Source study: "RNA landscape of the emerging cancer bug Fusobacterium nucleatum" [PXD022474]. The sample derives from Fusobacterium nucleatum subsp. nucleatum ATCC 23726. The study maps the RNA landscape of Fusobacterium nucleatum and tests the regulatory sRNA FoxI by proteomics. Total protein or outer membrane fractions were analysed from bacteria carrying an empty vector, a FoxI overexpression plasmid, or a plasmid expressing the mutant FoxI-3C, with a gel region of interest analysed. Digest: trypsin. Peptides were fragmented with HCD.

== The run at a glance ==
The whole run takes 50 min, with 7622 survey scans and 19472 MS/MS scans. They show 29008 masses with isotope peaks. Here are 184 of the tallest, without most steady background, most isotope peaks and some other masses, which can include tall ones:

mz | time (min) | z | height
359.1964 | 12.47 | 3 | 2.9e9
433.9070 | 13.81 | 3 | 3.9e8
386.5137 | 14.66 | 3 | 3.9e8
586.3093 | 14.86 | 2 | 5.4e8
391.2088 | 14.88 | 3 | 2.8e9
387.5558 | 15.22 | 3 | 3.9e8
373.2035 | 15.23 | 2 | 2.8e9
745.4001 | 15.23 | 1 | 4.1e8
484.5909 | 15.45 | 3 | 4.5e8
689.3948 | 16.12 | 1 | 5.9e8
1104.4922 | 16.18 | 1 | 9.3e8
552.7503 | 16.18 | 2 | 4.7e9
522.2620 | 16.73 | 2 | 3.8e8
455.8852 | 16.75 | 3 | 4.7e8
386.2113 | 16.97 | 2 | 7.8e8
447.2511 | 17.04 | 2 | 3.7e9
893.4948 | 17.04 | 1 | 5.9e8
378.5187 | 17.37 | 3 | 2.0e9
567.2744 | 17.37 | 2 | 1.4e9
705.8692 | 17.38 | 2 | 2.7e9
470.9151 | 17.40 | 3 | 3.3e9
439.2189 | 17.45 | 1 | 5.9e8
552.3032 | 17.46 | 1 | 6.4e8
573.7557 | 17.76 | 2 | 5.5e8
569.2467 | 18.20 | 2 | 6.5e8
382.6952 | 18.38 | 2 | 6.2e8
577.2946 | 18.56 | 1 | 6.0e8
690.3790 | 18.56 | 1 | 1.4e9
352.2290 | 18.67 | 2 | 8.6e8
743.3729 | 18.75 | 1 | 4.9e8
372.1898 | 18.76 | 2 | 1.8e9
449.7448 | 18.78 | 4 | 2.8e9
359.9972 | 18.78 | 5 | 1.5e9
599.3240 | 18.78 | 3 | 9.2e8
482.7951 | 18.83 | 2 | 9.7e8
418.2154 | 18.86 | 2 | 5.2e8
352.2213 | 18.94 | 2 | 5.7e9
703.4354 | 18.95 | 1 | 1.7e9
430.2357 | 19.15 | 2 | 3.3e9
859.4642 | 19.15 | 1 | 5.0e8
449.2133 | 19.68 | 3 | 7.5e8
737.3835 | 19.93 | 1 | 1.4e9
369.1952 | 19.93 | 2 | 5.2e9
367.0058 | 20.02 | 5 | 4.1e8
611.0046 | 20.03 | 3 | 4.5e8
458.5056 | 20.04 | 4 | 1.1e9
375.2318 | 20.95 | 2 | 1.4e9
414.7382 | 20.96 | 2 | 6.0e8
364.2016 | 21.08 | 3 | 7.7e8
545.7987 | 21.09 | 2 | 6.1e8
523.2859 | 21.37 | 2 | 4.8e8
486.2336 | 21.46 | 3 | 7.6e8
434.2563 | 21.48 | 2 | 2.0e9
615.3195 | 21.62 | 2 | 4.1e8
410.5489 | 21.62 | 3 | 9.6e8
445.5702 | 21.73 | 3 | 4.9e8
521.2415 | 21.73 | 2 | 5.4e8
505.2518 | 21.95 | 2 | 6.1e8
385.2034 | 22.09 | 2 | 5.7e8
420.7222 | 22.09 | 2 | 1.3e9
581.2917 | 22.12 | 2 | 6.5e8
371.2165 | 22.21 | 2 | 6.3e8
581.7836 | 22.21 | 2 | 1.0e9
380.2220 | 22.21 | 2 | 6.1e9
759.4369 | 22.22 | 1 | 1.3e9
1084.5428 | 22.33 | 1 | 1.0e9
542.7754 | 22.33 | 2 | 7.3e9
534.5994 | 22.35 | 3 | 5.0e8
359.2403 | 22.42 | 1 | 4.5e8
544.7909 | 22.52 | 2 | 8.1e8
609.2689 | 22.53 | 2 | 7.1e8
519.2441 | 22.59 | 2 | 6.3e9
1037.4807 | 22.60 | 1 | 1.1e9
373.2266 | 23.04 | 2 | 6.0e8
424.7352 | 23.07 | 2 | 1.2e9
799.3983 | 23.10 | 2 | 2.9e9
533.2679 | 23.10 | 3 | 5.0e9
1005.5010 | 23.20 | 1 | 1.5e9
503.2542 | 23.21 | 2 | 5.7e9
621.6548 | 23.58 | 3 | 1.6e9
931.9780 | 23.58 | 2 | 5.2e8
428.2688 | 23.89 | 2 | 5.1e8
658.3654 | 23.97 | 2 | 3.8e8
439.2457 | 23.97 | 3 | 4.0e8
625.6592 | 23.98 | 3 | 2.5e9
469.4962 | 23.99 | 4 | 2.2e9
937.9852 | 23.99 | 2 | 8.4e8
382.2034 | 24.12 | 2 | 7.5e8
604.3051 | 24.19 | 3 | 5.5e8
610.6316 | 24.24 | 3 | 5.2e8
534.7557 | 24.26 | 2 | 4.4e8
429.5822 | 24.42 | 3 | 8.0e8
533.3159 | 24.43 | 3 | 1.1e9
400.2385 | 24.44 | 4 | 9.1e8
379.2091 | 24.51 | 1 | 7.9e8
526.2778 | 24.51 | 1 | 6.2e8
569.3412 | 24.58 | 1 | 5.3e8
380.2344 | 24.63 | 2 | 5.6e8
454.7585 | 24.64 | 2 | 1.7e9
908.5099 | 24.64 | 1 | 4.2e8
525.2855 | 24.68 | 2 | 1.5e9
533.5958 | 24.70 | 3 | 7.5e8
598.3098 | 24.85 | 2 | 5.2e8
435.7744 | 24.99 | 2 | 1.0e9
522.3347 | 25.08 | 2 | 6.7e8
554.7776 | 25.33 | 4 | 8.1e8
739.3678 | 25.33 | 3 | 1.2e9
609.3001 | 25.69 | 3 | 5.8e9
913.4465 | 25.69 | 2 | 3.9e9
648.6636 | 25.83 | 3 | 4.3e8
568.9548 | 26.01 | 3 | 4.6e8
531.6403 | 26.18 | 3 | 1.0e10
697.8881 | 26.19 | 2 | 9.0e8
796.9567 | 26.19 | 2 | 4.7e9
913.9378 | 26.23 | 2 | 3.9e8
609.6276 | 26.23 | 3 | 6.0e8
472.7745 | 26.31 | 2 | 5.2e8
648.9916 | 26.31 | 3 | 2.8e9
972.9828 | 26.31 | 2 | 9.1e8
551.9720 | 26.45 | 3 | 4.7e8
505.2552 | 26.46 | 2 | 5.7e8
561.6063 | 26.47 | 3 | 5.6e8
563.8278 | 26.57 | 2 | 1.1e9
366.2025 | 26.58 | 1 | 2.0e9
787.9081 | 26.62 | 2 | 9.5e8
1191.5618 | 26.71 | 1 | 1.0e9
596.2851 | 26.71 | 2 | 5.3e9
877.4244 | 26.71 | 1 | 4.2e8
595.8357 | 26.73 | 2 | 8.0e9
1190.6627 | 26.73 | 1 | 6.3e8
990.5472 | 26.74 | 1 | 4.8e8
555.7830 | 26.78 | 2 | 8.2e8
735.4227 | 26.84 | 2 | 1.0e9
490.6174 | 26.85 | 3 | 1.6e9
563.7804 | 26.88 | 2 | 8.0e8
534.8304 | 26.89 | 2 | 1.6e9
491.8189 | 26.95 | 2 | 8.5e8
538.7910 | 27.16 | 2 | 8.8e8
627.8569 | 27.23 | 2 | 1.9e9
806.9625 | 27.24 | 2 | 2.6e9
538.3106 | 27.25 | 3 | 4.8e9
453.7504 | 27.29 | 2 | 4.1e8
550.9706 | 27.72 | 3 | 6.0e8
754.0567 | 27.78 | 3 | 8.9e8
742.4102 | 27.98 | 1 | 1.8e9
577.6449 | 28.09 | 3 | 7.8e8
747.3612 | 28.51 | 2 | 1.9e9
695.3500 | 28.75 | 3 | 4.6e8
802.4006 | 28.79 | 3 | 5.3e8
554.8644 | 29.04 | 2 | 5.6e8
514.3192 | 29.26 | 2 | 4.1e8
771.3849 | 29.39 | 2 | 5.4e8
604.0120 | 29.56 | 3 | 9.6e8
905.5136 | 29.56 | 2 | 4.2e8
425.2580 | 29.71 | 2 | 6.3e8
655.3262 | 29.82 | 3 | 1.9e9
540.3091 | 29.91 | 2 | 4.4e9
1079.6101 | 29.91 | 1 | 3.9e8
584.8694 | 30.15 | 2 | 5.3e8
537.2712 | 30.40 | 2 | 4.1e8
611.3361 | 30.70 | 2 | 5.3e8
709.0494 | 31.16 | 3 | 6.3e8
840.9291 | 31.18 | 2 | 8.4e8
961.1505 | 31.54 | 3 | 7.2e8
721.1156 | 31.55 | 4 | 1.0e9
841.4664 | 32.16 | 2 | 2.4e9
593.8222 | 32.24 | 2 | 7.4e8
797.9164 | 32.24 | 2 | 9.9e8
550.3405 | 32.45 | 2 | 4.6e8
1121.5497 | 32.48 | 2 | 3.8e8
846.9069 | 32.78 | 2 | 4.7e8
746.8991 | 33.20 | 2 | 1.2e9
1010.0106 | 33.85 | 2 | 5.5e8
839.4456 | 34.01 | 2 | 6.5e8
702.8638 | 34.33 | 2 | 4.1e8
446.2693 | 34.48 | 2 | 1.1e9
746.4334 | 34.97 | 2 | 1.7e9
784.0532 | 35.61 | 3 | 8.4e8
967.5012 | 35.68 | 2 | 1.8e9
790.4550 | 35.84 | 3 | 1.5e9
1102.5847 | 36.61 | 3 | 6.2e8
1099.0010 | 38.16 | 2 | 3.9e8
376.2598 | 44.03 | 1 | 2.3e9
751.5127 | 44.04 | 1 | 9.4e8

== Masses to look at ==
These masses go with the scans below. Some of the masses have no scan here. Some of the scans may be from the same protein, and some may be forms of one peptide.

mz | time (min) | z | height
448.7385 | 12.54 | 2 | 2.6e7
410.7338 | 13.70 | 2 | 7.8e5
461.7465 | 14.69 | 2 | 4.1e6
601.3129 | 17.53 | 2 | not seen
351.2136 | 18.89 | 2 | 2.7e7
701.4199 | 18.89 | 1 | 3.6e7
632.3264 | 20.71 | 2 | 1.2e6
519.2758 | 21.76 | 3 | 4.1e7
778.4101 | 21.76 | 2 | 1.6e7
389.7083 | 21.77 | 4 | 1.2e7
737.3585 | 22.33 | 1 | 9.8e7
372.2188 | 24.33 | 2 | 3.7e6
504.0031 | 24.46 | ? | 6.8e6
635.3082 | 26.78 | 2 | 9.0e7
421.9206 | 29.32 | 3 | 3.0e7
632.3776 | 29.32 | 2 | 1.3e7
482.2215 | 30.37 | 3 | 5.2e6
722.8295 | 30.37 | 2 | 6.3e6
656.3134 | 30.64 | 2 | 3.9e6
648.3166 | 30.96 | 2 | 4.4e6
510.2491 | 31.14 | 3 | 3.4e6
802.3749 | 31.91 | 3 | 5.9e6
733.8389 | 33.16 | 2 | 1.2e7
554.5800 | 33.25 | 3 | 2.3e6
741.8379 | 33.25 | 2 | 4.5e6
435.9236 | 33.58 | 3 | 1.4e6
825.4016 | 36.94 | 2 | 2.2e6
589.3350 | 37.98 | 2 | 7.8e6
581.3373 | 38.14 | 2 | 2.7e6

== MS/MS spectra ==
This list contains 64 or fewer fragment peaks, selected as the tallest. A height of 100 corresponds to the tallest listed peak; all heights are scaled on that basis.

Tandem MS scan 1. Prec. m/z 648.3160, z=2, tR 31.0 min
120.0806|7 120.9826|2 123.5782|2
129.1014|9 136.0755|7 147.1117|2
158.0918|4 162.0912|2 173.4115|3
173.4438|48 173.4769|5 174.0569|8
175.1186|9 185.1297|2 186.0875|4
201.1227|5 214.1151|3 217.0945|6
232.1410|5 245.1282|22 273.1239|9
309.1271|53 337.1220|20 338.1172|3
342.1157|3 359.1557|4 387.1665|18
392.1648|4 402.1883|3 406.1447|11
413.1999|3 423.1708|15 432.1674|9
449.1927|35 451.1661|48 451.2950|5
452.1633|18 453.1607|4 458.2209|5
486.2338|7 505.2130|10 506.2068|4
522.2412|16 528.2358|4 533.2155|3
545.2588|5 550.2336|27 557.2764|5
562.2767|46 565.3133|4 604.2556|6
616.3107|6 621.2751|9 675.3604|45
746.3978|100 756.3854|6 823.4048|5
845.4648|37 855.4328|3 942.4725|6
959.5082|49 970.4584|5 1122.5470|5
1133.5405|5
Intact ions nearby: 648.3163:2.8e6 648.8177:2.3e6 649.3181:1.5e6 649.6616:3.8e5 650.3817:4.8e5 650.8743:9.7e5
What it could be:
1) [Acetyl]-MYNVAIIGC[Carbamidomethyl]GR [99%]
From: Oxidoreductase, NAD-binding domain protein (wlbA, D5RFG6)
Peak annotations: 136.08 imm Y; 158.09 y1-NH3; 174.06 b1; 175.12 y1; 185.13 int. AI; 232.14 y2; 309.13 a2; 337.12 b2; 423.17 a3; 432.17 y4-NH3; 449.19 y4; 451.17 b3; 522.24 a4; 550.23 b4; 562.28 y5; 621.28 b5; 675.36 y6; 746.40 y7; 845.46 y8; 959.51 y9

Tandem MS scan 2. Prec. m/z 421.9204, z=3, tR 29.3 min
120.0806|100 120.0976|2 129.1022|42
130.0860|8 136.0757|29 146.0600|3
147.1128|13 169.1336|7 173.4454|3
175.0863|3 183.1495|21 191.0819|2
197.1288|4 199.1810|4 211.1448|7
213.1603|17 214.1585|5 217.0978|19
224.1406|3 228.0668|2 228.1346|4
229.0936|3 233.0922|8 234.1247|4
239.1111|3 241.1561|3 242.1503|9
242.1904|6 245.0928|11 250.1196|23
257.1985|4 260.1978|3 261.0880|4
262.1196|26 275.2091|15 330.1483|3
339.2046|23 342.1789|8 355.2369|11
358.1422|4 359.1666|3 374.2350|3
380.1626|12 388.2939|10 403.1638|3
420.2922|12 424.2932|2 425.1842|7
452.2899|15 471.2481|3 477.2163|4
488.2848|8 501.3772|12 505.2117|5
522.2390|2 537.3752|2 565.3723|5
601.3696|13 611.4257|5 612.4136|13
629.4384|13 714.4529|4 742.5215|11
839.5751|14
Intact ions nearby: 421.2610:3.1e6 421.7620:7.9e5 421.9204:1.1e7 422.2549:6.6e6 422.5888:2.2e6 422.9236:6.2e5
What it could be:
1) FNYPIQLLKK [99%]
From: Oxidoreductase, NAD-binding domain protein (wlbA, D5RFG6)
Peak annotations: 120.08 imm F; 129.10 y1-H2O; 130.09 y1-NH3; 136.08 imm Y; 147.11 y1; 183.15 int. PI-CO; 211.14 int. PI; 234.12 a2; 242.15 int. IQ; 245.09 b2-NH3; 257.20 y2-H2O; 262.12 b2; 275.21 y2; 339.20 int. PIQ; 355.24 int. IQL; 388.29 y3; 420.29 y7++; 425.18 b3; 452.29 int. PIQL; 501.38 y4; 505.21 b4-NH3; 522.24 b4; 565.37 int. PIQLL; 612.41 y5-NH3; 629.44 y5; 742.52 y6; 839.58 y7

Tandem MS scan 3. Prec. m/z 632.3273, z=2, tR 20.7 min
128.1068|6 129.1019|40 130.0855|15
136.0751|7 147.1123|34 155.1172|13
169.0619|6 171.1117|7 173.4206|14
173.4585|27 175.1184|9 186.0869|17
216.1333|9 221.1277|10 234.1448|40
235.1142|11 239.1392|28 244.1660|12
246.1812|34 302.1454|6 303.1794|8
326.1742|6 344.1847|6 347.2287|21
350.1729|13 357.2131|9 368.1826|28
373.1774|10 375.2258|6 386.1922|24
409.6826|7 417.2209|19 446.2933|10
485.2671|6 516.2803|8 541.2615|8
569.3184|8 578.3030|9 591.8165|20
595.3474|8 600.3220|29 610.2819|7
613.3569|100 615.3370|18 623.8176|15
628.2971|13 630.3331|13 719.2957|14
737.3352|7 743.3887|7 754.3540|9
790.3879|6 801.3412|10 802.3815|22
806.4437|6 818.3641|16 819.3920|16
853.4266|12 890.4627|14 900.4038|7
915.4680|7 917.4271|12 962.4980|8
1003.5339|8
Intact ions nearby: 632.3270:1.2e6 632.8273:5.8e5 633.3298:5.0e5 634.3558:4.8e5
What it could be:
1) [Delta:H(2)C(2)]-KM[Oxidation]EC[Carbamidomethyl]QVVLSK [90%]
From: Oxidoreductase, NAD-binding domain protein (wlbA, D5RFG6)
Peak annotations: 129.10 y1-H2O; 130.09 y1-NH3; 147.11 y1; 155.12 b1; 216.13 y2-H2O; 234.14 y2; 347.23 y3; 409.68 b6++; 446.29 y4; 600.32 parent-CH4SO++; 623.82 parent-NH3++; 719.30 b5; 754.35 b6-CH4SO; 801.34 b6-NH3; 818.36 b6; 853.43 b7-CH4SO; 900.40 b7-NH3; 917.43 b7; 962.50 y8

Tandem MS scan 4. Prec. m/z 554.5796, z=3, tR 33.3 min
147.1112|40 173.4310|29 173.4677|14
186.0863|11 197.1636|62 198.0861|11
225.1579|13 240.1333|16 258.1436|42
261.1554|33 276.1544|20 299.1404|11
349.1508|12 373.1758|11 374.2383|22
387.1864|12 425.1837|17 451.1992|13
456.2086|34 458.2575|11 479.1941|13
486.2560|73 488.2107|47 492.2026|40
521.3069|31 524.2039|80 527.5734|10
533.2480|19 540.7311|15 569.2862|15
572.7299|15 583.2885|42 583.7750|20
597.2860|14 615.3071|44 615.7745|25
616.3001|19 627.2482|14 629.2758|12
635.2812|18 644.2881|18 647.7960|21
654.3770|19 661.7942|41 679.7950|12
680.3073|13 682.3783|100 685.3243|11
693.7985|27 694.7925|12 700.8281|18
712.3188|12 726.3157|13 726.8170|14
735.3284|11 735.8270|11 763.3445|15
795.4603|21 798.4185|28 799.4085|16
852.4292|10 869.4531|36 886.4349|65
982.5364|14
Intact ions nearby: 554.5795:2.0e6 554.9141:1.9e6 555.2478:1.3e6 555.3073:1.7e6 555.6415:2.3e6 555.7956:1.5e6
What it could be: no confident match

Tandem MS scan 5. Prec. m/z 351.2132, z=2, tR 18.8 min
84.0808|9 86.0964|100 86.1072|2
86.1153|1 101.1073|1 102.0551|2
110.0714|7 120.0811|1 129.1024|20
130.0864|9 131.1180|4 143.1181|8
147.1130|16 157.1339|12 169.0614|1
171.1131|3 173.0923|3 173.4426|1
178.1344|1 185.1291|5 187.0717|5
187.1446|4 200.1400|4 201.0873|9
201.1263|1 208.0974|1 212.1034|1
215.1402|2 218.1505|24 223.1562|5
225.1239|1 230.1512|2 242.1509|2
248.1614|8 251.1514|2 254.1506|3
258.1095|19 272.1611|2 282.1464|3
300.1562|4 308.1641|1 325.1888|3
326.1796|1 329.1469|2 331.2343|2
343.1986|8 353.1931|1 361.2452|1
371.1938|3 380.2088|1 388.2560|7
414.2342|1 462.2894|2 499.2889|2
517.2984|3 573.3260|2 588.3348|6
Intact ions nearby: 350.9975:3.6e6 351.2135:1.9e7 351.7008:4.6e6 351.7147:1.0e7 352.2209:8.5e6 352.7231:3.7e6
What it could be:
1) IAEGIAK [99%]
From: Oxidoreductase, NAD-binding domain protein (wlbA, D5RFG6)
Peak annotations: 84.08 imm K-NH3; 86.10 imm L/I; 101.11 imm K; 102.06 imm E; 129.10 y1-H2O; 130.09 y1-NH3; 143.12 int. GI-CO; 147.11 y1; 157.13 a2; 169.06 int. EG-H2O; 171.11 int. GI; 173.09 int. AE-CO; 185.13 b2; 187.07 int. EG; 200.14 y2-H2O; 201.09 int. AE; 201.13 y2-NH3; 218.15 y2; 242.15 int. GIA; 258.11 int. AEG; 282.15 int. EGI-H2O; 300.16 int. EGI; 331.23 y3; 343.20 a4; 371.19 b4; 388.26 y4; 499.29 y5-H2O; 517.30 y5; 588.33 y6

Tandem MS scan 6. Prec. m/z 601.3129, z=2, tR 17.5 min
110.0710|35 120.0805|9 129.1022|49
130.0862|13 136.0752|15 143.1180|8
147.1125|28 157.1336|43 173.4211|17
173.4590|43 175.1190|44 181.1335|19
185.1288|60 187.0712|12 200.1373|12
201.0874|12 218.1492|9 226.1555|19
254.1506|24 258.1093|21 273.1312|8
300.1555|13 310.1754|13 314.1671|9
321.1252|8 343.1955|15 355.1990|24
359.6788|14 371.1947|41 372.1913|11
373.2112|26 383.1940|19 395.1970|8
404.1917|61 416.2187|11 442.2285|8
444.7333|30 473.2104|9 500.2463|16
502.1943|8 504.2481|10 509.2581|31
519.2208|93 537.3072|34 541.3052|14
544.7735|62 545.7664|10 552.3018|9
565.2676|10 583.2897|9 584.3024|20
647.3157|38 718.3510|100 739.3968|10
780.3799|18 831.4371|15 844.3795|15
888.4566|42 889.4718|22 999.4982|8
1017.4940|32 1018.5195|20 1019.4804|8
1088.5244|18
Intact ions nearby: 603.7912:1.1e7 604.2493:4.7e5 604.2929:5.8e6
Against scan 5, the neutral mass is about 500.20 Da heavier. Shared peaks include that scan's b2 and b4. Shifted by that mass: scan 5's y1 to 647.32 (y5 here), y2 to 718.35 (y6 here), y3 to 831.44 (y7 here), y4 to 888.46 (y8 here), y5 to 1017.49 (y9 here).
What it could be:
1) IAEGIAKN[Deamidated]NDR [98%]
From: Oxidoreductase, NAD-binding domain protein (wlbA, D5RFG6)
Peak annotations: 157.13 a2; 175.12 y1; 185.13 b2; 187.07 int. EG; 201.09 int. AE; 258.11 int. AEG; 300.16 int. EGI; 314.17 b3; 359.68 y6++; 371.19 b4; 404.19 y3; 416.22 y7++; 444.73 y8++; 500.25 y9-H2O++; 502.19 y4-NH3; 509.26 y9++; 519.22 y4; 537.31 b6-H2O; 544.77 y10++; 647.32 y5; 718.35 y6; 831.44 y7; 888.46 y8; 999.50 y9-H2O; 1017.49 y9; 1088.52 y10

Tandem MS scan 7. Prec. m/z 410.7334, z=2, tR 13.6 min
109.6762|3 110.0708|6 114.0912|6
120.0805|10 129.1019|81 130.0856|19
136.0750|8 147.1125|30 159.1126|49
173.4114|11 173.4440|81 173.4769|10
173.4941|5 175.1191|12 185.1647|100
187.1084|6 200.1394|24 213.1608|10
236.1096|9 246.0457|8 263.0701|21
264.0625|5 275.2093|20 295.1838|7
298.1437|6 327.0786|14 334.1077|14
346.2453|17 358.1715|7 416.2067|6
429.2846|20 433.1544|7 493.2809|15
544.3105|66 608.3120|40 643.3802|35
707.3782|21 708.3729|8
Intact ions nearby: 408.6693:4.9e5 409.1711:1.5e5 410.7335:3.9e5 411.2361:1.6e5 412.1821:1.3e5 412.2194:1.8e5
What it could be:
1) LVDM[Oxidation]AKK [99%]
From: Oxidoreductase, NAD-binding domain protein (wlbA, D5RFG6)
Peak annotations: 129.10 y1-H2O; 130.09 y1-NH3; 147.11 y1; 185.16 a2; 213.16 b2; 275.21 y2; 334.11 int. DM[Oxidation]A; 346.25 y3; 429.28 y4-CH4SO; 493.28 y4; 544.31 y5-CH4SO; 608.31 y5; 643.38 y6-CH4SO; 707.38 y6

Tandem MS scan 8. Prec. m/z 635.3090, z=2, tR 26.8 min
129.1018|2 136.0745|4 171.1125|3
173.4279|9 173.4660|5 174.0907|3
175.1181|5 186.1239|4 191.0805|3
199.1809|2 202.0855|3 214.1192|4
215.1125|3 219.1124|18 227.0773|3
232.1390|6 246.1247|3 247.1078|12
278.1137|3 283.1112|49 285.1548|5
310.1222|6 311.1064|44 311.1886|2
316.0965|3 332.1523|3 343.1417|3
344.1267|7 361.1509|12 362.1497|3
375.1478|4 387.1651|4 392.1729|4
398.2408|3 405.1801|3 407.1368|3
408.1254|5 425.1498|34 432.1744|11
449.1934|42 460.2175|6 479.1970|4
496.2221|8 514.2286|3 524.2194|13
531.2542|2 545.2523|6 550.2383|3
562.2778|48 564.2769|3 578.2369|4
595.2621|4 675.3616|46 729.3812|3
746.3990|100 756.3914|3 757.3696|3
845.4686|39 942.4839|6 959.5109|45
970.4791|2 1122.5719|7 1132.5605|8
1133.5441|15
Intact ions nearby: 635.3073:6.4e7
Relative to scan 1, the neutral mass is about 26.01 Da lighter. Shared peaks include scan 1's y1, y2, y4, y5, y6, y7, y8 and y9. Shifted by that mass: scan 1's b2 to 311.11, b3 to 425.15, b4 to 524.22.
What it could be:
1) M[Oxidation]YNVAIIGC[Carbamidomethyl]GR [99%]
From: Oxidoreductase, NAD-binding domain protein (wlbA, D5RFG6)
Peak annotations: 136.07 imm Y; 171.11 int. VA; 175.12 y1; 186.12 int. NV-CO; 214.12 int. NV; 215.11 y2-NH3; 232.14 y2; 247.11 b2-CH4SO; 278.11 int. YN; 283.11 a2; 285.15 int. NVA; 311.11 b2; 361.15 b3-CH4SO; 375.15 y3-NH3; 392.17 y3; 398.24 int. NVAI; 407.14 b3-H2O; 408.13 b3-NH3; 425.15 b3; 449.19 y4; 460.22 b4-CH4SO; 496.22 a4; 524.22 b4; 531.25 b5-CH4SO; 545.25 y5-NH3; 562.28 y5; 675.36 y6; 746.40 y7; 845.47 y8; 942.48 y9-NH3; 959.51 y9; 1122.57 y10

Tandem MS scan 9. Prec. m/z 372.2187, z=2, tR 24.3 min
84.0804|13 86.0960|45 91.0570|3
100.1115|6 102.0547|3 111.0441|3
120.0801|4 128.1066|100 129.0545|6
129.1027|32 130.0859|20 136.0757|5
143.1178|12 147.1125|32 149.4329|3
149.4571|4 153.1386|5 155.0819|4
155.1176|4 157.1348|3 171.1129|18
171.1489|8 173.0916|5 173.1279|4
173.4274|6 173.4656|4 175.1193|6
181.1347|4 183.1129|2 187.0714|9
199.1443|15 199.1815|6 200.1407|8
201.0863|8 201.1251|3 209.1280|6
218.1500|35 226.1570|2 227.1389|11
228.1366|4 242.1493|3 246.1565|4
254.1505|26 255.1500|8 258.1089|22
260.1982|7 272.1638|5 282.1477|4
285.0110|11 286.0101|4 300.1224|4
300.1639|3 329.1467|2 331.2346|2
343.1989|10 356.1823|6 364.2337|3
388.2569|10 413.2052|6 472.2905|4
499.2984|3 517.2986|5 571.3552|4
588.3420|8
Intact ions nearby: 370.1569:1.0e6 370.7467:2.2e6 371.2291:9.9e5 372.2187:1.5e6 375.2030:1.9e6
Compared with scan 5, this peptide measures about 42.01 Da heavier. The peaks in common include scan 5's y1, y2, y3, y4, y5 and y6. Moved by the same mass: scan 5's b2 to 227.14, b4 to 413.21.
What it could be:
1) [Acetyl]-IAEGIAK [90%]
From: Oxidoreductase, NAD-binding domain protein (wlbA, D5RFG6)
Peak annotations: 84.08 imm K-NH3; 86.10 imm L/I; 102.05 imm E; 128.11 a1; 129.10 y1-H2O; 130.09 y1-NH3; 143.12 int. GI-CO; 147.11 y1; 171.11 int. GI; 173.09 int. AE-CO; 187.07 int. EG; 199.14 a2; 200.14 y2-H2O; 201.09 int. AE; 201.13 y2-NH3; 209.13 b2-H2O; 218.15 y2; 227.14 b2; 242.15 int. GIA; 258.11 int. AEG; 331.23 y3; 356.18 b3; 388.26 y4; 413.21 b4; 517.30 y5; 588.34 y6

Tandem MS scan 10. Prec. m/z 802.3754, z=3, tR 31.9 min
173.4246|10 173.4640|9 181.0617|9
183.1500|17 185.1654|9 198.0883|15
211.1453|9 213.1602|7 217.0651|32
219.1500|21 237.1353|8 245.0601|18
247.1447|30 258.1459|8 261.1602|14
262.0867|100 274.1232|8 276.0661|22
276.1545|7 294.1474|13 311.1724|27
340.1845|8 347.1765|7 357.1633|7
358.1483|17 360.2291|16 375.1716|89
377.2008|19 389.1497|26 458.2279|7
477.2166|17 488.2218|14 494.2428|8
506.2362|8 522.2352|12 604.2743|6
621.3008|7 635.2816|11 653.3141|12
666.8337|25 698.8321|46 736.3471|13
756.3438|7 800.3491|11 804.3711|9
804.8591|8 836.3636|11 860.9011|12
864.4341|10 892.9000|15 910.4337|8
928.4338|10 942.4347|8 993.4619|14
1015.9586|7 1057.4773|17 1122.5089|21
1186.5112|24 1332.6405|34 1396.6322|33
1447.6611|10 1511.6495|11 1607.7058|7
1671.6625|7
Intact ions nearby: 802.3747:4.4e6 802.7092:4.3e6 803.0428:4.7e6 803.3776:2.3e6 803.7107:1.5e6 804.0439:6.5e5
What it could be:
1) M[Oxidation]NLFVLC[Carbamidomethyl]DPIEEKM[Oxidation]FETEK [99%]
From: Oxidoreductase, NAD-binding domain protein (wlbA, D5RFG6)
Peak annotations: 185.17 int. VL-CO; 213.16 int. VL; 245.06 b2-NH3; 247.14 int. FV; 258.15 y2-H2O; 261.16 int. LF; 262.09 b2; 276.15 y2; 340.18 int. PIE; 347.18 a3; 357.16 b3-H2O; 358.15 b3-NH3; 375.17 b3; 377.20 y3; 494.24 a4; 506.24 y4; 522.24 b4; 604.27 b5-NH3; 621.30 b5; 653.31 y5; 666.83 y11-CH4SO++; 698.83 y11++; 736.35 y6-CH4SO; 756.34 y12++; 800.35 y6; 836.36 y13++; 860.90 y14-CH4SO++; 864.43 y7-CH4SO; 892.90 y14++; 910.43 y7-H2O; 928.43 y7; 942.43 y15++; 1015.96 y16++; 1057.48 y8; 1186.51 y9; 1396.63 y11; 1607.71 y13-CH4SO

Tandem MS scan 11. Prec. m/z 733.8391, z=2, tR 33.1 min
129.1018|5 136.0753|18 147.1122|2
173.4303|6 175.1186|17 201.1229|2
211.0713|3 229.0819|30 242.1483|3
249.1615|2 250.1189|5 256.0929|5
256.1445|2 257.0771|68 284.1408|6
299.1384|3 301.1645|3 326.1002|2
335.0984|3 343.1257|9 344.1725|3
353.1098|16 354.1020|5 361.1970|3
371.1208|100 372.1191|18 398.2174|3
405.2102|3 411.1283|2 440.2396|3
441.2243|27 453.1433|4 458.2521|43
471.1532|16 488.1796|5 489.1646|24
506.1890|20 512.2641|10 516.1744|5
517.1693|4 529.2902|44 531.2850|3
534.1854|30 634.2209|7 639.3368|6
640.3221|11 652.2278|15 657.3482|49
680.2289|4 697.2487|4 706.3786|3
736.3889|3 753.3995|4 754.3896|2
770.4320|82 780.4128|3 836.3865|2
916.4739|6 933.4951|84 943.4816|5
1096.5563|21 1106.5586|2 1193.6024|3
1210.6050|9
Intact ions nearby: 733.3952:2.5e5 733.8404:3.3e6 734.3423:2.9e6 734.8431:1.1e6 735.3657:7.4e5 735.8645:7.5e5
What it could be:
1) [Delta:H(2)C(2)]-DDNYYLQAPWR [85%]
From: Oxidoreductase, NAD-binding domain protein (wlbA, D5RFG6)
Peak annotations: 136.08 imm Y; 175.12 y1; 229.08 a2; 242.15 int. LQ; 256.14 int. PW-CO; 257.08 b2; 284.14 int. PW; 343.13 a3; 344.17 y2-NH3; 353.11 b3-H2O; 361.20 y2; 371.12 b3; 440.24 y3-H2O; 441.22 y3-NH3; 458.25 y3; 506.19 a4; 512.26 y4-NH3; 516.17 b4-H2O; 529.29 y4; 534.19 b4; 640.32 y5-NH3; 657.35 y5; 697.25 b5; 753.40 y6-NH3; 770.43 y6; 916.47 y7-NH3; 933.50 y7; 1096.56 y8; 1210.61 y9

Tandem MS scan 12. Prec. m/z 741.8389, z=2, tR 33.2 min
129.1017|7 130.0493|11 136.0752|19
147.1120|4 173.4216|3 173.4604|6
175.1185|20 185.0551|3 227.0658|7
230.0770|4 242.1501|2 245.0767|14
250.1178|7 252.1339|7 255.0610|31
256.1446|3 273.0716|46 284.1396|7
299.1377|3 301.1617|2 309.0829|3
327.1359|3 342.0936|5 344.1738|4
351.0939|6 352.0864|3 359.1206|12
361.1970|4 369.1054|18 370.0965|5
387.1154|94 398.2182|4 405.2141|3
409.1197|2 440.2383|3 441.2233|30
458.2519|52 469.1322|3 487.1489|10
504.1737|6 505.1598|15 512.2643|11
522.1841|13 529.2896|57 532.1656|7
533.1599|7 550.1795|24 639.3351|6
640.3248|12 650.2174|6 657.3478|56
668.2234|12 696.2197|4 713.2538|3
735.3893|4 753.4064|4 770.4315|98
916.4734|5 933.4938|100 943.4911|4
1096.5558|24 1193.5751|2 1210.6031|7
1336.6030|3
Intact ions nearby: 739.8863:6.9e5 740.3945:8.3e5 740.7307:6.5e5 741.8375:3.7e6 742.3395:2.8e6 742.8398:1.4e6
Relative to scan 11, the neutral mass is about 16.00 Da heavier. Shared peaks include that scan's y2, y3, y4, y5, y6, y7, y8 and y9. Moved by the same mass: scan 11's b2 to 273.07, b3 to 387.12, b4 to 550.18.
What it could be:
1) [Acetyl]-DDNYYLQAPWR [55%]
From: Oxidoreductase, NAD-binding domain protein (wlbA, D5RFG6), if the peptide is right
Peak annotations: 130.05 a1; 136.08 imm Y; 175.12 y1; 230.08 int. DN; 242.15 int. LQ; 245.08 a2; 255.06 b2-H2O; 256.14 int. PW-CO; 273.07 b2; 284.14 int. PW; 299.14 int. YY-CO; 327.14 int. YY; 344.17 y2-NH3; 359.12 a3; 361.20 y2; 369.11 b3-H2O; 387.12 b3; 405.21 int. YLQ; 440.24 y3-H2O; 441.22 y3-NH3; 458.25 y3; 512.26 y4-NH3; 522.18 a4; 529.29 y4; 532.17 b4-H2O; 550.18 b4; 640.32 y5-NH3; 657.35 y5; 696.22 b5-NH3; 753.41 y6-NH3; 770.43 y6; 916.47 y7-NH3; 933.49 y7; 1096.56 y8; 1193.58 y9-NH3; 1210.60 y9

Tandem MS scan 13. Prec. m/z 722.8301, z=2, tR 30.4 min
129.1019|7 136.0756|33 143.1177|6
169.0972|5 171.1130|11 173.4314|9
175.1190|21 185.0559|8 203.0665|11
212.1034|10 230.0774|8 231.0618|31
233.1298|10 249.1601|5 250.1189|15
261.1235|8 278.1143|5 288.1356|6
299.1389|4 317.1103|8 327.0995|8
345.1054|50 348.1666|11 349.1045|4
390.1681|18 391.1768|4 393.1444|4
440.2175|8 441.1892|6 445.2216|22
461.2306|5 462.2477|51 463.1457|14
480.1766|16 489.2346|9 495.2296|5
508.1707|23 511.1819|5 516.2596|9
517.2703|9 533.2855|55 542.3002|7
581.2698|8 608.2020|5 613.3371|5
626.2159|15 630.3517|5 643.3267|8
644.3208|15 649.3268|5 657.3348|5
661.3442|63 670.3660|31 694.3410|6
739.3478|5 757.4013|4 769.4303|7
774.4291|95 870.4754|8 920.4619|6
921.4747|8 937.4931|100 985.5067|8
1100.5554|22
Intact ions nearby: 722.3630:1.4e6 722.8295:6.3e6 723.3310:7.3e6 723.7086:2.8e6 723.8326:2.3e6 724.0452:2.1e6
What it could be:
1) DDNYYLQAPW[Trp->Kynurenin]R [90%]
From: Oxidoreductase, NAD-binding domain protein (wlbA, D5RFG6)
Peak annotations: 136.08 imm Y; 169.10 int. AP; 175.12 y1; 203.07 a2; 230.08 int. DN; 231.06 b2; 250.12 int. NY-CO; 278.11 int. NY; 288.14 int. PW[Trp->Kynurenin]; 317.11 a3; 345.11 b3; 348.17 y2-NH3; 393.14 int. DNY; 440.22 int. YYL; 445.22 y3-NH3; 462.25 y3; 480.18 a4; 508.17 b4; 516.26 y4-NH3; 533.29 y4; 644.32 y5-NH3; 661.34 y5; 757.40 y6-NH3; 774.43 y6; 920.46 y7-NH3; 937.49 y7; 1100.56 y8

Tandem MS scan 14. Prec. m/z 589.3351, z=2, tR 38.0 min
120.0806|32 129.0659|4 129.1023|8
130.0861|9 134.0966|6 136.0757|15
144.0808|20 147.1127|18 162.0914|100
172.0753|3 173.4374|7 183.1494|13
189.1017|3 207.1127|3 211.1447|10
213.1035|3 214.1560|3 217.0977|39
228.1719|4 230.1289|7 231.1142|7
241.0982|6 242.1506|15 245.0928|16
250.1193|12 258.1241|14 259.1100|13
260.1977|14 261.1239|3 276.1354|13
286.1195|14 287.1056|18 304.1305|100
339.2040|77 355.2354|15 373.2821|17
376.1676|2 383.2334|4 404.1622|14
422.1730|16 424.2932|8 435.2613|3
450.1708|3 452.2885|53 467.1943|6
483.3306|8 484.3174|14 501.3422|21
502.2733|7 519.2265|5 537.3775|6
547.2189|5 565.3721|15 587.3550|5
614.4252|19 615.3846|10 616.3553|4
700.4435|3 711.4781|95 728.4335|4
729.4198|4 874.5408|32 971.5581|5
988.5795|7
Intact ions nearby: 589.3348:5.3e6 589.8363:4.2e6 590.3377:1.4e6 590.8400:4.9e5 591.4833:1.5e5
What it could be:
1) [Acetyl]-FNYPIQLLK [75%]
From: Oxidoreductase, NAD-binding domain protein (wlbA, D5RFG6), if the peptide is right
Peak annotations: 120.08 imm F; 129.10 y1-H2O; 130.09 y1-NH3; 136.08 imm Y; 147.11 y1; 162.09 a1; 183.15 int. PI-CO; 211.14 int. PI; 214.16 int. IQ-CO; 242.15 int. IQ; 260.20 y2; 261.12 int. YP; 276.14 a2; 286.12 b2-H2O; 287.11 b2-NH3; 304.13 b2; 339.20 int. PIQ; 355.24 int. IQL; 373.28 y3; 450.17 b3-NH3; 452.29 int. PIQL; 467.19 b3; 483.33 y4-H2O; 484.32 y4-NH3; 501.34 y4; 547.22 b4-NH3; 565.37 int. PIQLL; 614.43 y5; 711.48 y6; 874.54 y7; 971.56 y8-NH3; 988.58 y8

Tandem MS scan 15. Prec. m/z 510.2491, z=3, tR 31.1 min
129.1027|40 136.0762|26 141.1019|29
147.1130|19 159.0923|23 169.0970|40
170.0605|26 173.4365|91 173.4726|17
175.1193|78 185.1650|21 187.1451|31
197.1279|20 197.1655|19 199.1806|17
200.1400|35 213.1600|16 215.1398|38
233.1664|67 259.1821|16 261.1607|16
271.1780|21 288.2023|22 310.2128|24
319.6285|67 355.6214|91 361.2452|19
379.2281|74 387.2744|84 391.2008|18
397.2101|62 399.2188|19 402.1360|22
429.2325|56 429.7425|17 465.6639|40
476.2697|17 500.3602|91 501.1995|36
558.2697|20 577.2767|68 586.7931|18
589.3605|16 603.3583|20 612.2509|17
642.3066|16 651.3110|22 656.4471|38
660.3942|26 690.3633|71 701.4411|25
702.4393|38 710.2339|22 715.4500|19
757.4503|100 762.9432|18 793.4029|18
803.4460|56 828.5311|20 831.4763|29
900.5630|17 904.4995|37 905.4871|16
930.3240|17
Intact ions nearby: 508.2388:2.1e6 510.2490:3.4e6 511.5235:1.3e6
What it could be:
1) NIEAEDYGVIVIR and a calcium ion in place of two protons (+37.947 Da), position not fixed by the fragments [90%]
From: Oxidoreductase, NAD-binding domain protein (wlbA, D5RFG6)
Peak annotations: 136.08 imm Y; 175.12 y1; 200.14 a2; 271.18 y2-NH3; 288.20 y2; 387.27 y3; 500.36 y4; 586.79 y10++; 642.31 y11-H2O++; 651.31 y11++; 656.45 y6; 710.23 b6; 930.32 b8

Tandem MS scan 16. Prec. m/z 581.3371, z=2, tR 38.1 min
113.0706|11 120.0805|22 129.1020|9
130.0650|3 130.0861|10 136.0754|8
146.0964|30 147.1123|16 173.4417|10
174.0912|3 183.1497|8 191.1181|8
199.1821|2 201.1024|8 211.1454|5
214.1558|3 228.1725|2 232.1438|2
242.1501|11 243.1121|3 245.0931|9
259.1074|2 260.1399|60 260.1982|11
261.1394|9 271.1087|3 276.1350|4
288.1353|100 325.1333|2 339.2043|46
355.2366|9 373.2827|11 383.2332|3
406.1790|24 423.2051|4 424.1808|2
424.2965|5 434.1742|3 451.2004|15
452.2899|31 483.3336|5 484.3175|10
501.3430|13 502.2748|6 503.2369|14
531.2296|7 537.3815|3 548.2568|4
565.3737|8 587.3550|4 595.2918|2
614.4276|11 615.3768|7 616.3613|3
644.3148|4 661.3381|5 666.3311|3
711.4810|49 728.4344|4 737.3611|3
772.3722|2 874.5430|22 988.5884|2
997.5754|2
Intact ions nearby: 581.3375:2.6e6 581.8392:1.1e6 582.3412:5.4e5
What it could be:
1) [Delta:H(2)C(2)]-FNYPIQLLK [80%]
From: Oxidoreductase, NAD-binding domain protein (wlbA, D5RFG6), if the peptide is right
Peak annotations: 120.08 imm F; 129.10 y1-H2O; 130.09 y1-NH3; 136.08 imm Y; 146.10 a1; 147.11 y1; 174.09 b1; 183.15 int. PI-CO; 211.15 int. PI; 214.16 int. IQ-CO; 242.15 int. IQ; 260.14 a2; 260.20 y2; 271.11 b2-NH3; 288.14 b2; 339.20 int. PIQ; 355.24 int. IQL; 373.28 y3; 423.21 a3; 434.17 b3-NH3; 451.20 b3; 452.29 int. PIQL; 483.33 y4-H2O; 484.32 y4-NH3; 501.34 y4; 531.23 b4-NH3; 548.26 b4; 565.37 int. PIQLL; 614.43 y5; 644.31 b5-NH3; 661.34 b5; 711.48 y6; 772.37 b6-NH3; 874.54 y7; 988.59 y8

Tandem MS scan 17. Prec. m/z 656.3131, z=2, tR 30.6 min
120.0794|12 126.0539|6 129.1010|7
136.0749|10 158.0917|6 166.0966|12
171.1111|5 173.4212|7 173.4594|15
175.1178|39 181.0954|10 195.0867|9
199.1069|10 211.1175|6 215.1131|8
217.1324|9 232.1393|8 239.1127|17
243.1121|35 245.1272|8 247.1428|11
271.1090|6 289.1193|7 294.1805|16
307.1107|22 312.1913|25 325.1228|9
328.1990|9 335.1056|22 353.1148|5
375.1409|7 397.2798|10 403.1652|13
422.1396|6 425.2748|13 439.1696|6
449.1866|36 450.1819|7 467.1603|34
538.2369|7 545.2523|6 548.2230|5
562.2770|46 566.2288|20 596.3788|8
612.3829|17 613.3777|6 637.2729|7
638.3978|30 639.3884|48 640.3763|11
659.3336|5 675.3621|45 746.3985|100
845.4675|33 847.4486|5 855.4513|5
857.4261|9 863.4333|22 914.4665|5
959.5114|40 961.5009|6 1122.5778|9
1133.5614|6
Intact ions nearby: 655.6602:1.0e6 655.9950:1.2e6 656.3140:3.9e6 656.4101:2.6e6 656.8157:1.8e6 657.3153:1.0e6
Compared with scan 1, this peptide measures about 15.99 Da heavier. Shared peaks include scan 1's y1, y2, y5, y6, y7, y8 and y9. Moved by the same mass: scan 1's b2 to 353.11, b3 to 467.16, b4 to 566.23.
What it could be:
1) [Acetyl]-M[Oxidation]YNVAIIGC[Carbamidomethyl]GR [99%]
From: Oxidoreductase, NAD-binding domain protein (wlbA, D5RFG6)
Peak annotations: 136.07 imm Y; 158.09 y1-NH3; 171.11 int. VA; 175.12 y1; 215.11 y2-NH3; 232.14 y2; 289.12 b2-CH4SO; 325.12 a2; 335.11 b2-H2O; 353.11 b2; 375.14 y3-NH3; 397.28 int. VAII; 439.17 a3; 467.16 b3; 538.24 a4; 545.25 y5-NH3; 548.22 b4-H2O; 562.28 y5; 566.23 b4; 675.36 y6; 746.40 y7; 845.47 y8; 863.43 b7; 959.51 y9; 1122.58 y10

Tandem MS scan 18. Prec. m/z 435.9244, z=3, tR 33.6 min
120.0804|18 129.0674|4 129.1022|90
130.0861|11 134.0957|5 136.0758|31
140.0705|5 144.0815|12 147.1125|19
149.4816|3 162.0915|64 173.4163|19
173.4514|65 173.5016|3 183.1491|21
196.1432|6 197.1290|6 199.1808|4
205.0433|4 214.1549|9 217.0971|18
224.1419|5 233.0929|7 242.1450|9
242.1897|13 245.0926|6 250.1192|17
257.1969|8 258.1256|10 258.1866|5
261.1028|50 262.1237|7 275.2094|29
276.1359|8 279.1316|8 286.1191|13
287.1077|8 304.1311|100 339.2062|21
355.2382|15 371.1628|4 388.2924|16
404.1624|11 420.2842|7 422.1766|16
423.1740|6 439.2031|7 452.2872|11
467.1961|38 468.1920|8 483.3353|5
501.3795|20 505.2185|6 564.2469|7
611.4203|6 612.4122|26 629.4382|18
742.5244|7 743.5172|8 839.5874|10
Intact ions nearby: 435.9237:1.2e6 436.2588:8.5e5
Against scan 2, this peptide measures about 42.01 Da heavier. Recurring here: that scan's y1, y2, y3, y4, y5 and y6. Shifted by that mass: scan 2's b2 to 304.13, b3 to 467.20, b4 to 564.25.
What it could be:
1) [Acetyl]-FNYPIQLLKK [85%]
From: Oxidoreductase, NAD-binding domain protein (wlbA, D5RFG6)
Peak annotations: 120.08 imm F; 129.10 y1-H2O; 130.09 y1-NH3; 136.08 imm Y; 147.11 y1; 162.09 a1; 242.19 int. LK; 257.20 y2-H2O; 258.19 y2-NH3; 275.21 y2; 276.14 a2; 286.12 b2-H2O; 287.11 b2-NH3; 304.13 b2; 339.21 int. PIQ; 355.24 int. IQL; 388.29 y3; 439.20 a3; 452.29 int. PIQL; 467.20 b3; 483.34 int. QLLK; 501.38 y4; 564.25 b4; 612.41 y5-NH3; 629.44 y5; 742.52 y6

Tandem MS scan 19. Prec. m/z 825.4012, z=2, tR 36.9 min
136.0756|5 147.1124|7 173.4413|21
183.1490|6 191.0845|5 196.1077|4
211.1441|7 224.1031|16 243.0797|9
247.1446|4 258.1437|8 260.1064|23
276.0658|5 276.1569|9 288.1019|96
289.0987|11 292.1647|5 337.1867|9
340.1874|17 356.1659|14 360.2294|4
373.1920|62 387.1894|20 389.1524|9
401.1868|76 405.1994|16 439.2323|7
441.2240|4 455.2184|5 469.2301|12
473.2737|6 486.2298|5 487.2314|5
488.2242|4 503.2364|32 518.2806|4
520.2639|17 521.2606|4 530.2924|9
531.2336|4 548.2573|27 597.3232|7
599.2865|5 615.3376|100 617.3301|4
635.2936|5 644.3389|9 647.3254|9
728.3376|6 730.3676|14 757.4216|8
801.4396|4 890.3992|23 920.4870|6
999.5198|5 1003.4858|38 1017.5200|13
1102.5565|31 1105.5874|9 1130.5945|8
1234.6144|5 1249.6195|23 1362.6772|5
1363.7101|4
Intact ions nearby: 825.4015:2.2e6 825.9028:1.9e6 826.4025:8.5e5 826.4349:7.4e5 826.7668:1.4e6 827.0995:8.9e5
What it could be:
1) [Delta:H(2)C(2)]-M[Oxidation]NLFVLC[Carbamidomethyl]DPIEEK [90%]
From: Oxidoreductase, NAD-binding domain protein (wlbA, D5RFG6)
Peak annotations: 147.11 y1; 183.15 int. PI-CO; 211.14 int. PI; 224.10 b2-CH4SO; 247.14 int. FV; 258.14 y2-H2O; 260.11 a2; 276.07 int. C[Carbamidomethyl]D; 276.16 y2; 288.10 b2; 337.19 b3-CH4SO; 340.19 int. PIE; 360.23 int. LFV; 373.19 a3; 387.19 y3-H2O; 389.15 int. LC[Carbamidomethyl]D; 401.19 b3; 405.20 y3; 455.22 int. DPIE; 469.23 int. PIEE; 518.28 y4; 520.26 a4; 531.23 b4-NH3; 548.26 b4; 597.32 y5-H2O; 615.34 y5; 647.33 b5; 730.37 y6; 890.40 y7; 1003.49 y8; 1102.56 y9; 1249.62 y10

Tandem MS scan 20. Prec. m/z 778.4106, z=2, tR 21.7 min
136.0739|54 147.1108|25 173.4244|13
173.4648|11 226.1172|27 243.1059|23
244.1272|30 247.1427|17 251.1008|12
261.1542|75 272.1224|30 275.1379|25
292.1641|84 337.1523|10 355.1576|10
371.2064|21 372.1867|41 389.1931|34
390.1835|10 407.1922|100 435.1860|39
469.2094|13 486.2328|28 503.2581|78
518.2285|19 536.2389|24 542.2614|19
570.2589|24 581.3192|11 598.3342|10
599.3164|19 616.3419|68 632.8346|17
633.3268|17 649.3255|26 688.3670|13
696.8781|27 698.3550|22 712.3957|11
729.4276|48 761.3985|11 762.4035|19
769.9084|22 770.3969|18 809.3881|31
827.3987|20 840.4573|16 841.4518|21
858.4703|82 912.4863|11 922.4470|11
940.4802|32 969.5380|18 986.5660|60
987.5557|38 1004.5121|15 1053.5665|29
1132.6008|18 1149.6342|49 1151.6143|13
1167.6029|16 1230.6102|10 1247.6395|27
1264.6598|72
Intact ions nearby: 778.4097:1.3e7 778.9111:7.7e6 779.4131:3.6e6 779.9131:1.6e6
What it could be:
1) YKDYKEILNQNK [99%]
From: Oxidoreductase, NAD-binding domain protein (wlbA, D5RFG6)
Peak annotations: 136.07 imm Y; 147.11 y1; 244.13 y2-NH3; 261.15 y2; 275.14 b2-NH3; 292.16 b2; 371.21 y3-H2O; 372.19 y3-NH3; 407.19 b3; 486.23 y4-NH3; 503.26 y4; 536.24 int. DYKE; 542.26 a4; 570.26 b4; 599.32 y5-NH3; 616.34 y5; 632.83 y10++; 688.37 y11-NH3++; 696.88 y11++; 698.36 b5; 712.40 y6-NH3; 729.43 y6; 769.91 parent-NH3++; 809.39 b6-H2O; 827.40 b6; 840.46 y7-H2O; 841.45 y7-NH3; 858.47 y7; 912.49 a7; 940.48 b7; 969.54 y8-NH3; 986.57 y8; 1053.57 b8; 1132.60 y9-NH3; 1149.63 y9; 1167.60 b9; 1247.64 y10-NH3; 1264.66 y10

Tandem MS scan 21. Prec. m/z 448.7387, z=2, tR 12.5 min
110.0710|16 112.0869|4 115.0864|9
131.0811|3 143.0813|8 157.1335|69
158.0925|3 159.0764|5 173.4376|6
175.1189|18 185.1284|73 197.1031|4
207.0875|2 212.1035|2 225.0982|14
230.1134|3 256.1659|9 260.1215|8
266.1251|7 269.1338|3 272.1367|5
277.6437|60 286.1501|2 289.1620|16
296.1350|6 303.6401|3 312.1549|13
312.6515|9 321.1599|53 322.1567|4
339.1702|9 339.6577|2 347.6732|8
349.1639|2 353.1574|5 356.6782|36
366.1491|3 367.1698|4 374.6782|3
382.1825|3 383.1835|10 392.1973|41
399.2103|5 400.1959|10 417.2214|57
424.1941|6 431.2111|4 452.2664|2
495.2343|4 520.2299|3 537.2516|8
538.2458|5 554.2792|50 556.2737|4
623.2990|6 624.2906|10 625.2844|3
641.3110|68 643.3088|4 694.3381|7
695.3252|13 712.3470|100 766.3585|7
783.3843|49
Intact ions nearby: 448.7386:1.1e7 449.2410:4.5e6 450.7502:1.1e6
What it could be:
1) LAASHQNR [99%]
From: Oxidoreductase, NAD-binding domain protein (wlbA, D5RFG6)
Peak annotations: 110.07 imm H; 112.09 imm R-NH3; 115.09 int. AA-CO; 131.08 int. AS-CO; 143.08 int. AA; 157.13 a2; 158.09 y1-NH3; 159.08 int. AS; 175.12 y1; 185.13 b2; 197.10 int. SH-CO; 207.09 int. SH-H2O; 212.10 int. AAS-H2O; 225.10 int. SH; 230.11 int. AAS; 256.17 b3; 266.13 int. HQ; 269.13 y4-NH3++; 272.14 y2-NH3; 277.64 y4++; 289.16 y2; 296.14 int. ASH; 312.15 y5-H2O++; 321.16 y5++; 347.67 y6-H2O++; 353.16 int. SHQ; 356.68 y6++; 367.17 int. AASH; 392.20 y7++; 399.21 y3-H2O; 400.20 y3-NH3; 417.22 y3; 424.19 int. ASHQ; 537.25 y4-NH3; 554.28 y4; 623.30 y5-H2O; 624.29 y5-NH3; 641.31 y5; 694.34 y6-H2O; 695.33 y6-NH3; 712.35 y6; 766.36 y7-NH3; 783.38 y7

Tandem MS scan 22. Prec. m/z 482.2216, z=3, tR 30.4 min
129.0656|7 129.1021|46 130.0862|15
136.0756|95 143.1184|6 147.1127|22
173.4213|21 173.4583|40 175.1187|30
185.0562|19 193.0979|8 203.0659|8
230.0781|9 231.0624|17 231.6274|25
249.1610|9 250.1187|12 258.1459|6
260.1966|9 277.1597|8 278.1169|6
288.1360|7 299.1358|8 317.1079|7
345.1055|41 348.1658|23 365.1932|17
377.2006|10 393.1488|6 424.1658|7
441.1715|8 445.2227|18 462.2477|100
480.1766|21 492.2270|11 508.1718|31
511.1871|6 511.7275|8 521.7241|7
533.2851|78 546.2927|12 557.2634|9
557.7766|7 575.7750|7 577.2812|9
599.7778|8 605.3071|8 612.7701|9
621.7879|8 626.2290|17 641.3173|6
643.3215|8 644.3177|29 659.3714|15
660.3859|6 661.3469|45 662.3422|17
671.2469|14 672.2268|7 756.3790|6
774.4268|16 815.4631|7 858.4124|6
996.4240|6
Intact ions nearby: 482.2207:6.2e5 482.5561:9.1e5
Same neutral mass as scan 13, at another charge and at about the same time. Recurring here: that scan's b2, b3, b4, y1, y3, y4, y5 and y6.
What it could be:
1) DDNYYLQAPW[Trp->Kynurenin]R [90%]
From: Oxidoreductase, NAD-binding domain protein (wlbA, D5RFG6)
Peak annotations: 136.08 imm Y; 175.12 y1; 203.07 a2; 230.08 int. DN; 231.06 b2; 231.63 y3++; 250.12 int. NY-CO; 278.12 int. NY; 288.14 int. PW[Trp->Kynurenin]; 317.11 a3; 345.11 b3; 348.17 y2-NH3; 365.19 y2; 445.22 y3-NH3; 462.25 y3; 480.18 a4; 508.17 b4; 533.29 y4; 644.32 y5-NH3; 661.35 y5; 774.43 y6

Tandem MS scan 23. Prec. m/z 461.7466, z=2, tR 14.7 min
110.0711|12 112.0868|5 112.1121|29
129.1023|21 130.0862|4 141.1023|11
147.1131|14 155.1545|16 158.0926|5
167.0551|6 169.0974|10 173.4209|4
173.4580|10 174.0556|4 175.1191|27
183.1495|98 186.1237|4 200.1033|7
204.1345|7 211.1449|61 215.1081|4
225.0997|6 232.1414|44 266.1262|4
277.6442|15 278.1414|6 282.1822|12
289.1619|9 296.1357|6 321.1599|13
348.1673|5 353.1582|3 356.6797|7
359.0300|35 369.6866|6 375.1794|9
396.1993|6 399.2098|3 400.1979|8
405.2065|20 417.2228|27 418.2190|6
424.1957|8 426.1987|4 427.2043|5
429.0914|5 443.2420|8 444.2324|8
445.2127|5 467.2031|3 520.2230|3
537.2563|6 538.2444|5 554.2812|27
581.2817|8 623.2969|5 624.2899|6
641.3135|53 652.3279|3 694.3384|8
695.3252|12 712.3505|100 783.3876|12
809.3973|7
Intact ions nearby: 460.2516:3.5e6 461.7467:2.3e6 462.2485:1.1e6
Compared with scan 21, this peptide measures about 26.02 Da heavier. Recurring here: that scan's y3, y4, y4++, y5, y5++, y6, y6++ and y7. Shifted by that mass: that scan's b2 to 211.14, b3 to 282.18.
What it could be:
1) [Delta:H(2)C(2)]-LAASHQNR [85%]
From: Oxidoreductase, NAD-binding domain protein (wlbA, D5RFG6)
Peak annotations: 110.07 imm H; 112.09 imm R-NH3; 112.11 a1; 158.09 y1-NH3; 175.12 y1; 183.15 a2; 211.14 b2; 225.10 int. SH; 266.13 int. HQ; 277.64 y4++; 282.18 b3; 289.16 y2; 296.14 int. ASH; 321.16 y5++; 348.17 y6-NH3++; 353.16 int. SHQ; 356.68 y6++; 399.21 y3-H2O; 400.20 y3-NH3; 417.22 y3; 424.20 int. ASHQ; 467.20 int. SHQN; 537.26 y4-NH3; 554.28 y4; 623.30 y5-H2O; 624.29 y5-NH3; 641.31 y5; 694.34 y6-H2O; 695.33 y6-NH3; 712.35 y6; 783.39 y7

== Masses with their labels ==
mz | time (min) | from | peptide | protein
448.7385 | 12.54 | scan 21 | LAASHQNR | wlbA
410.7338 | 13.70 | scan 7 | LVDM[Oxidation]AKK | wlbA
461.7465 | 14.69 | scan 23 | [Delta:H(2)C(2)]-LAASHQNR | wlbA
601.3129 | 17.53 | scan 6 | IAEGIAKN[Deamidated]NDR | wlbA
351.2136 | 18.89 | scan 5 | IAEGIAK | wlbA
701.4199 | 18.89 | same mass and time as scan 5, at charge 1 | IAEGIAK | wlbA
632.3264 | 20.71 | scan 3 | [Delta:H(2)C(2)]-KM[Oxidation]EC[Carbamidomethyl]QVVLSK | wlbA
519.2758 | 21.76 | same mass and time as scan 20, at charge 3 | YKDYKEILNQNK | wlbA
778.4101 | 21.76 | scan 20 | YKDYKEILNQNK | wlbA
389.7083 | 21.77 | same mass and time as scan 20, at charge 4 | YKDYKEILNQNK | wlbA
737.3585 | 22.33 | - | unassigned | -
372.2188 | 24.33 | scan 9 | [Acetyl]-IAEGIAK | wlbA
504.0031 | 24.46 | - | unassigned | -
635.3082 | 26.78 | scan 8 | M[Oxidation]YNVAIIGC[Carbamidomethyl]GR | wlbA
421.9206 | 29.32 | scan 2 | FNYPIQLLKK | wlbA
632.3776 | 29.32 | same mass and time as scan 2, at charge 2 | FNYPIQLLKK | wlbA
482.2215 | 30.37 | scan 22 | DDNYYLQAPW[Trp->Kynurenin]R | wlbA
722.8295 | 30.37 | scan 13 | DDNYYLQAPW[Trp->Kynurenin]R | wlbA
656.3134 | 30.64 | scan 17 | [Acetyl]-M[Oxidation]YNVAIIGC[Carbamidomethyl]GR | wlbA
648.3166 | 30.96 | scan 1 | [Acetyl]-MYNVAIIGC[Carbamidomethyl]GR | wlbA
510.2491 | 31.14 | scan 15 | NIEAEDYGVIVIR plus a calcium ion in place of two protons (+37.947 Da), site not determined | wlbA
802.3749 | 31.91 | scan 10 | M[Oxidation]NLFVLC[Carbamidomethyl]DPIEEKM[Oxidation]FETEK | wlbA
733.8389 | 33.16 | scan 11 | [Delta:H(2)C(2)]-DDNYYLQAPWR | wlbA
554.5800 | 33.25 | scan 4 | unassigned | -
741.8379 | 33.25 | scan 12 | [Acetyl]-DDNYYLQAPWR (uncertain) | wlbA, if the peptide is right
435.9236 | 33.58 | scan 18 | [Acetyl]-FNYPIQLLKK | wlbA
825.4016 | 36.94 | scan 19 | [Delta:H(2)C(2)]-M[Oxidation]NLFVLC[Carbamidomethyl]DPIEEK | wlbA
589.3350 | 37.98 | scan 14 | [Acetyl]-FNYPIQLLK (uncertain) | wlbA, if the peptide is right
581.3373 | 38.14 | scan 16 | [Delta:H(2)C(2)]-FNYPIQLLK (uncertain) | wlbA, if the peptide is right

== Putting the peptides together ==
- Scans 1, 2, 3, 5, 6, 7, 8, 9, 10, 11, 13, 15, 17, 18, 19, 20, 21, 22 and 23: 12 peptides of Oxidoreductase, NAD-binding domain protein (wlbA, D5RFG6). These scans cover residues 1-11, 16-45, 50-71, 114-120, 125-142, 164-174 and 216-228 of its 359 residues. Scans 12, 14 and 16 may belong here too.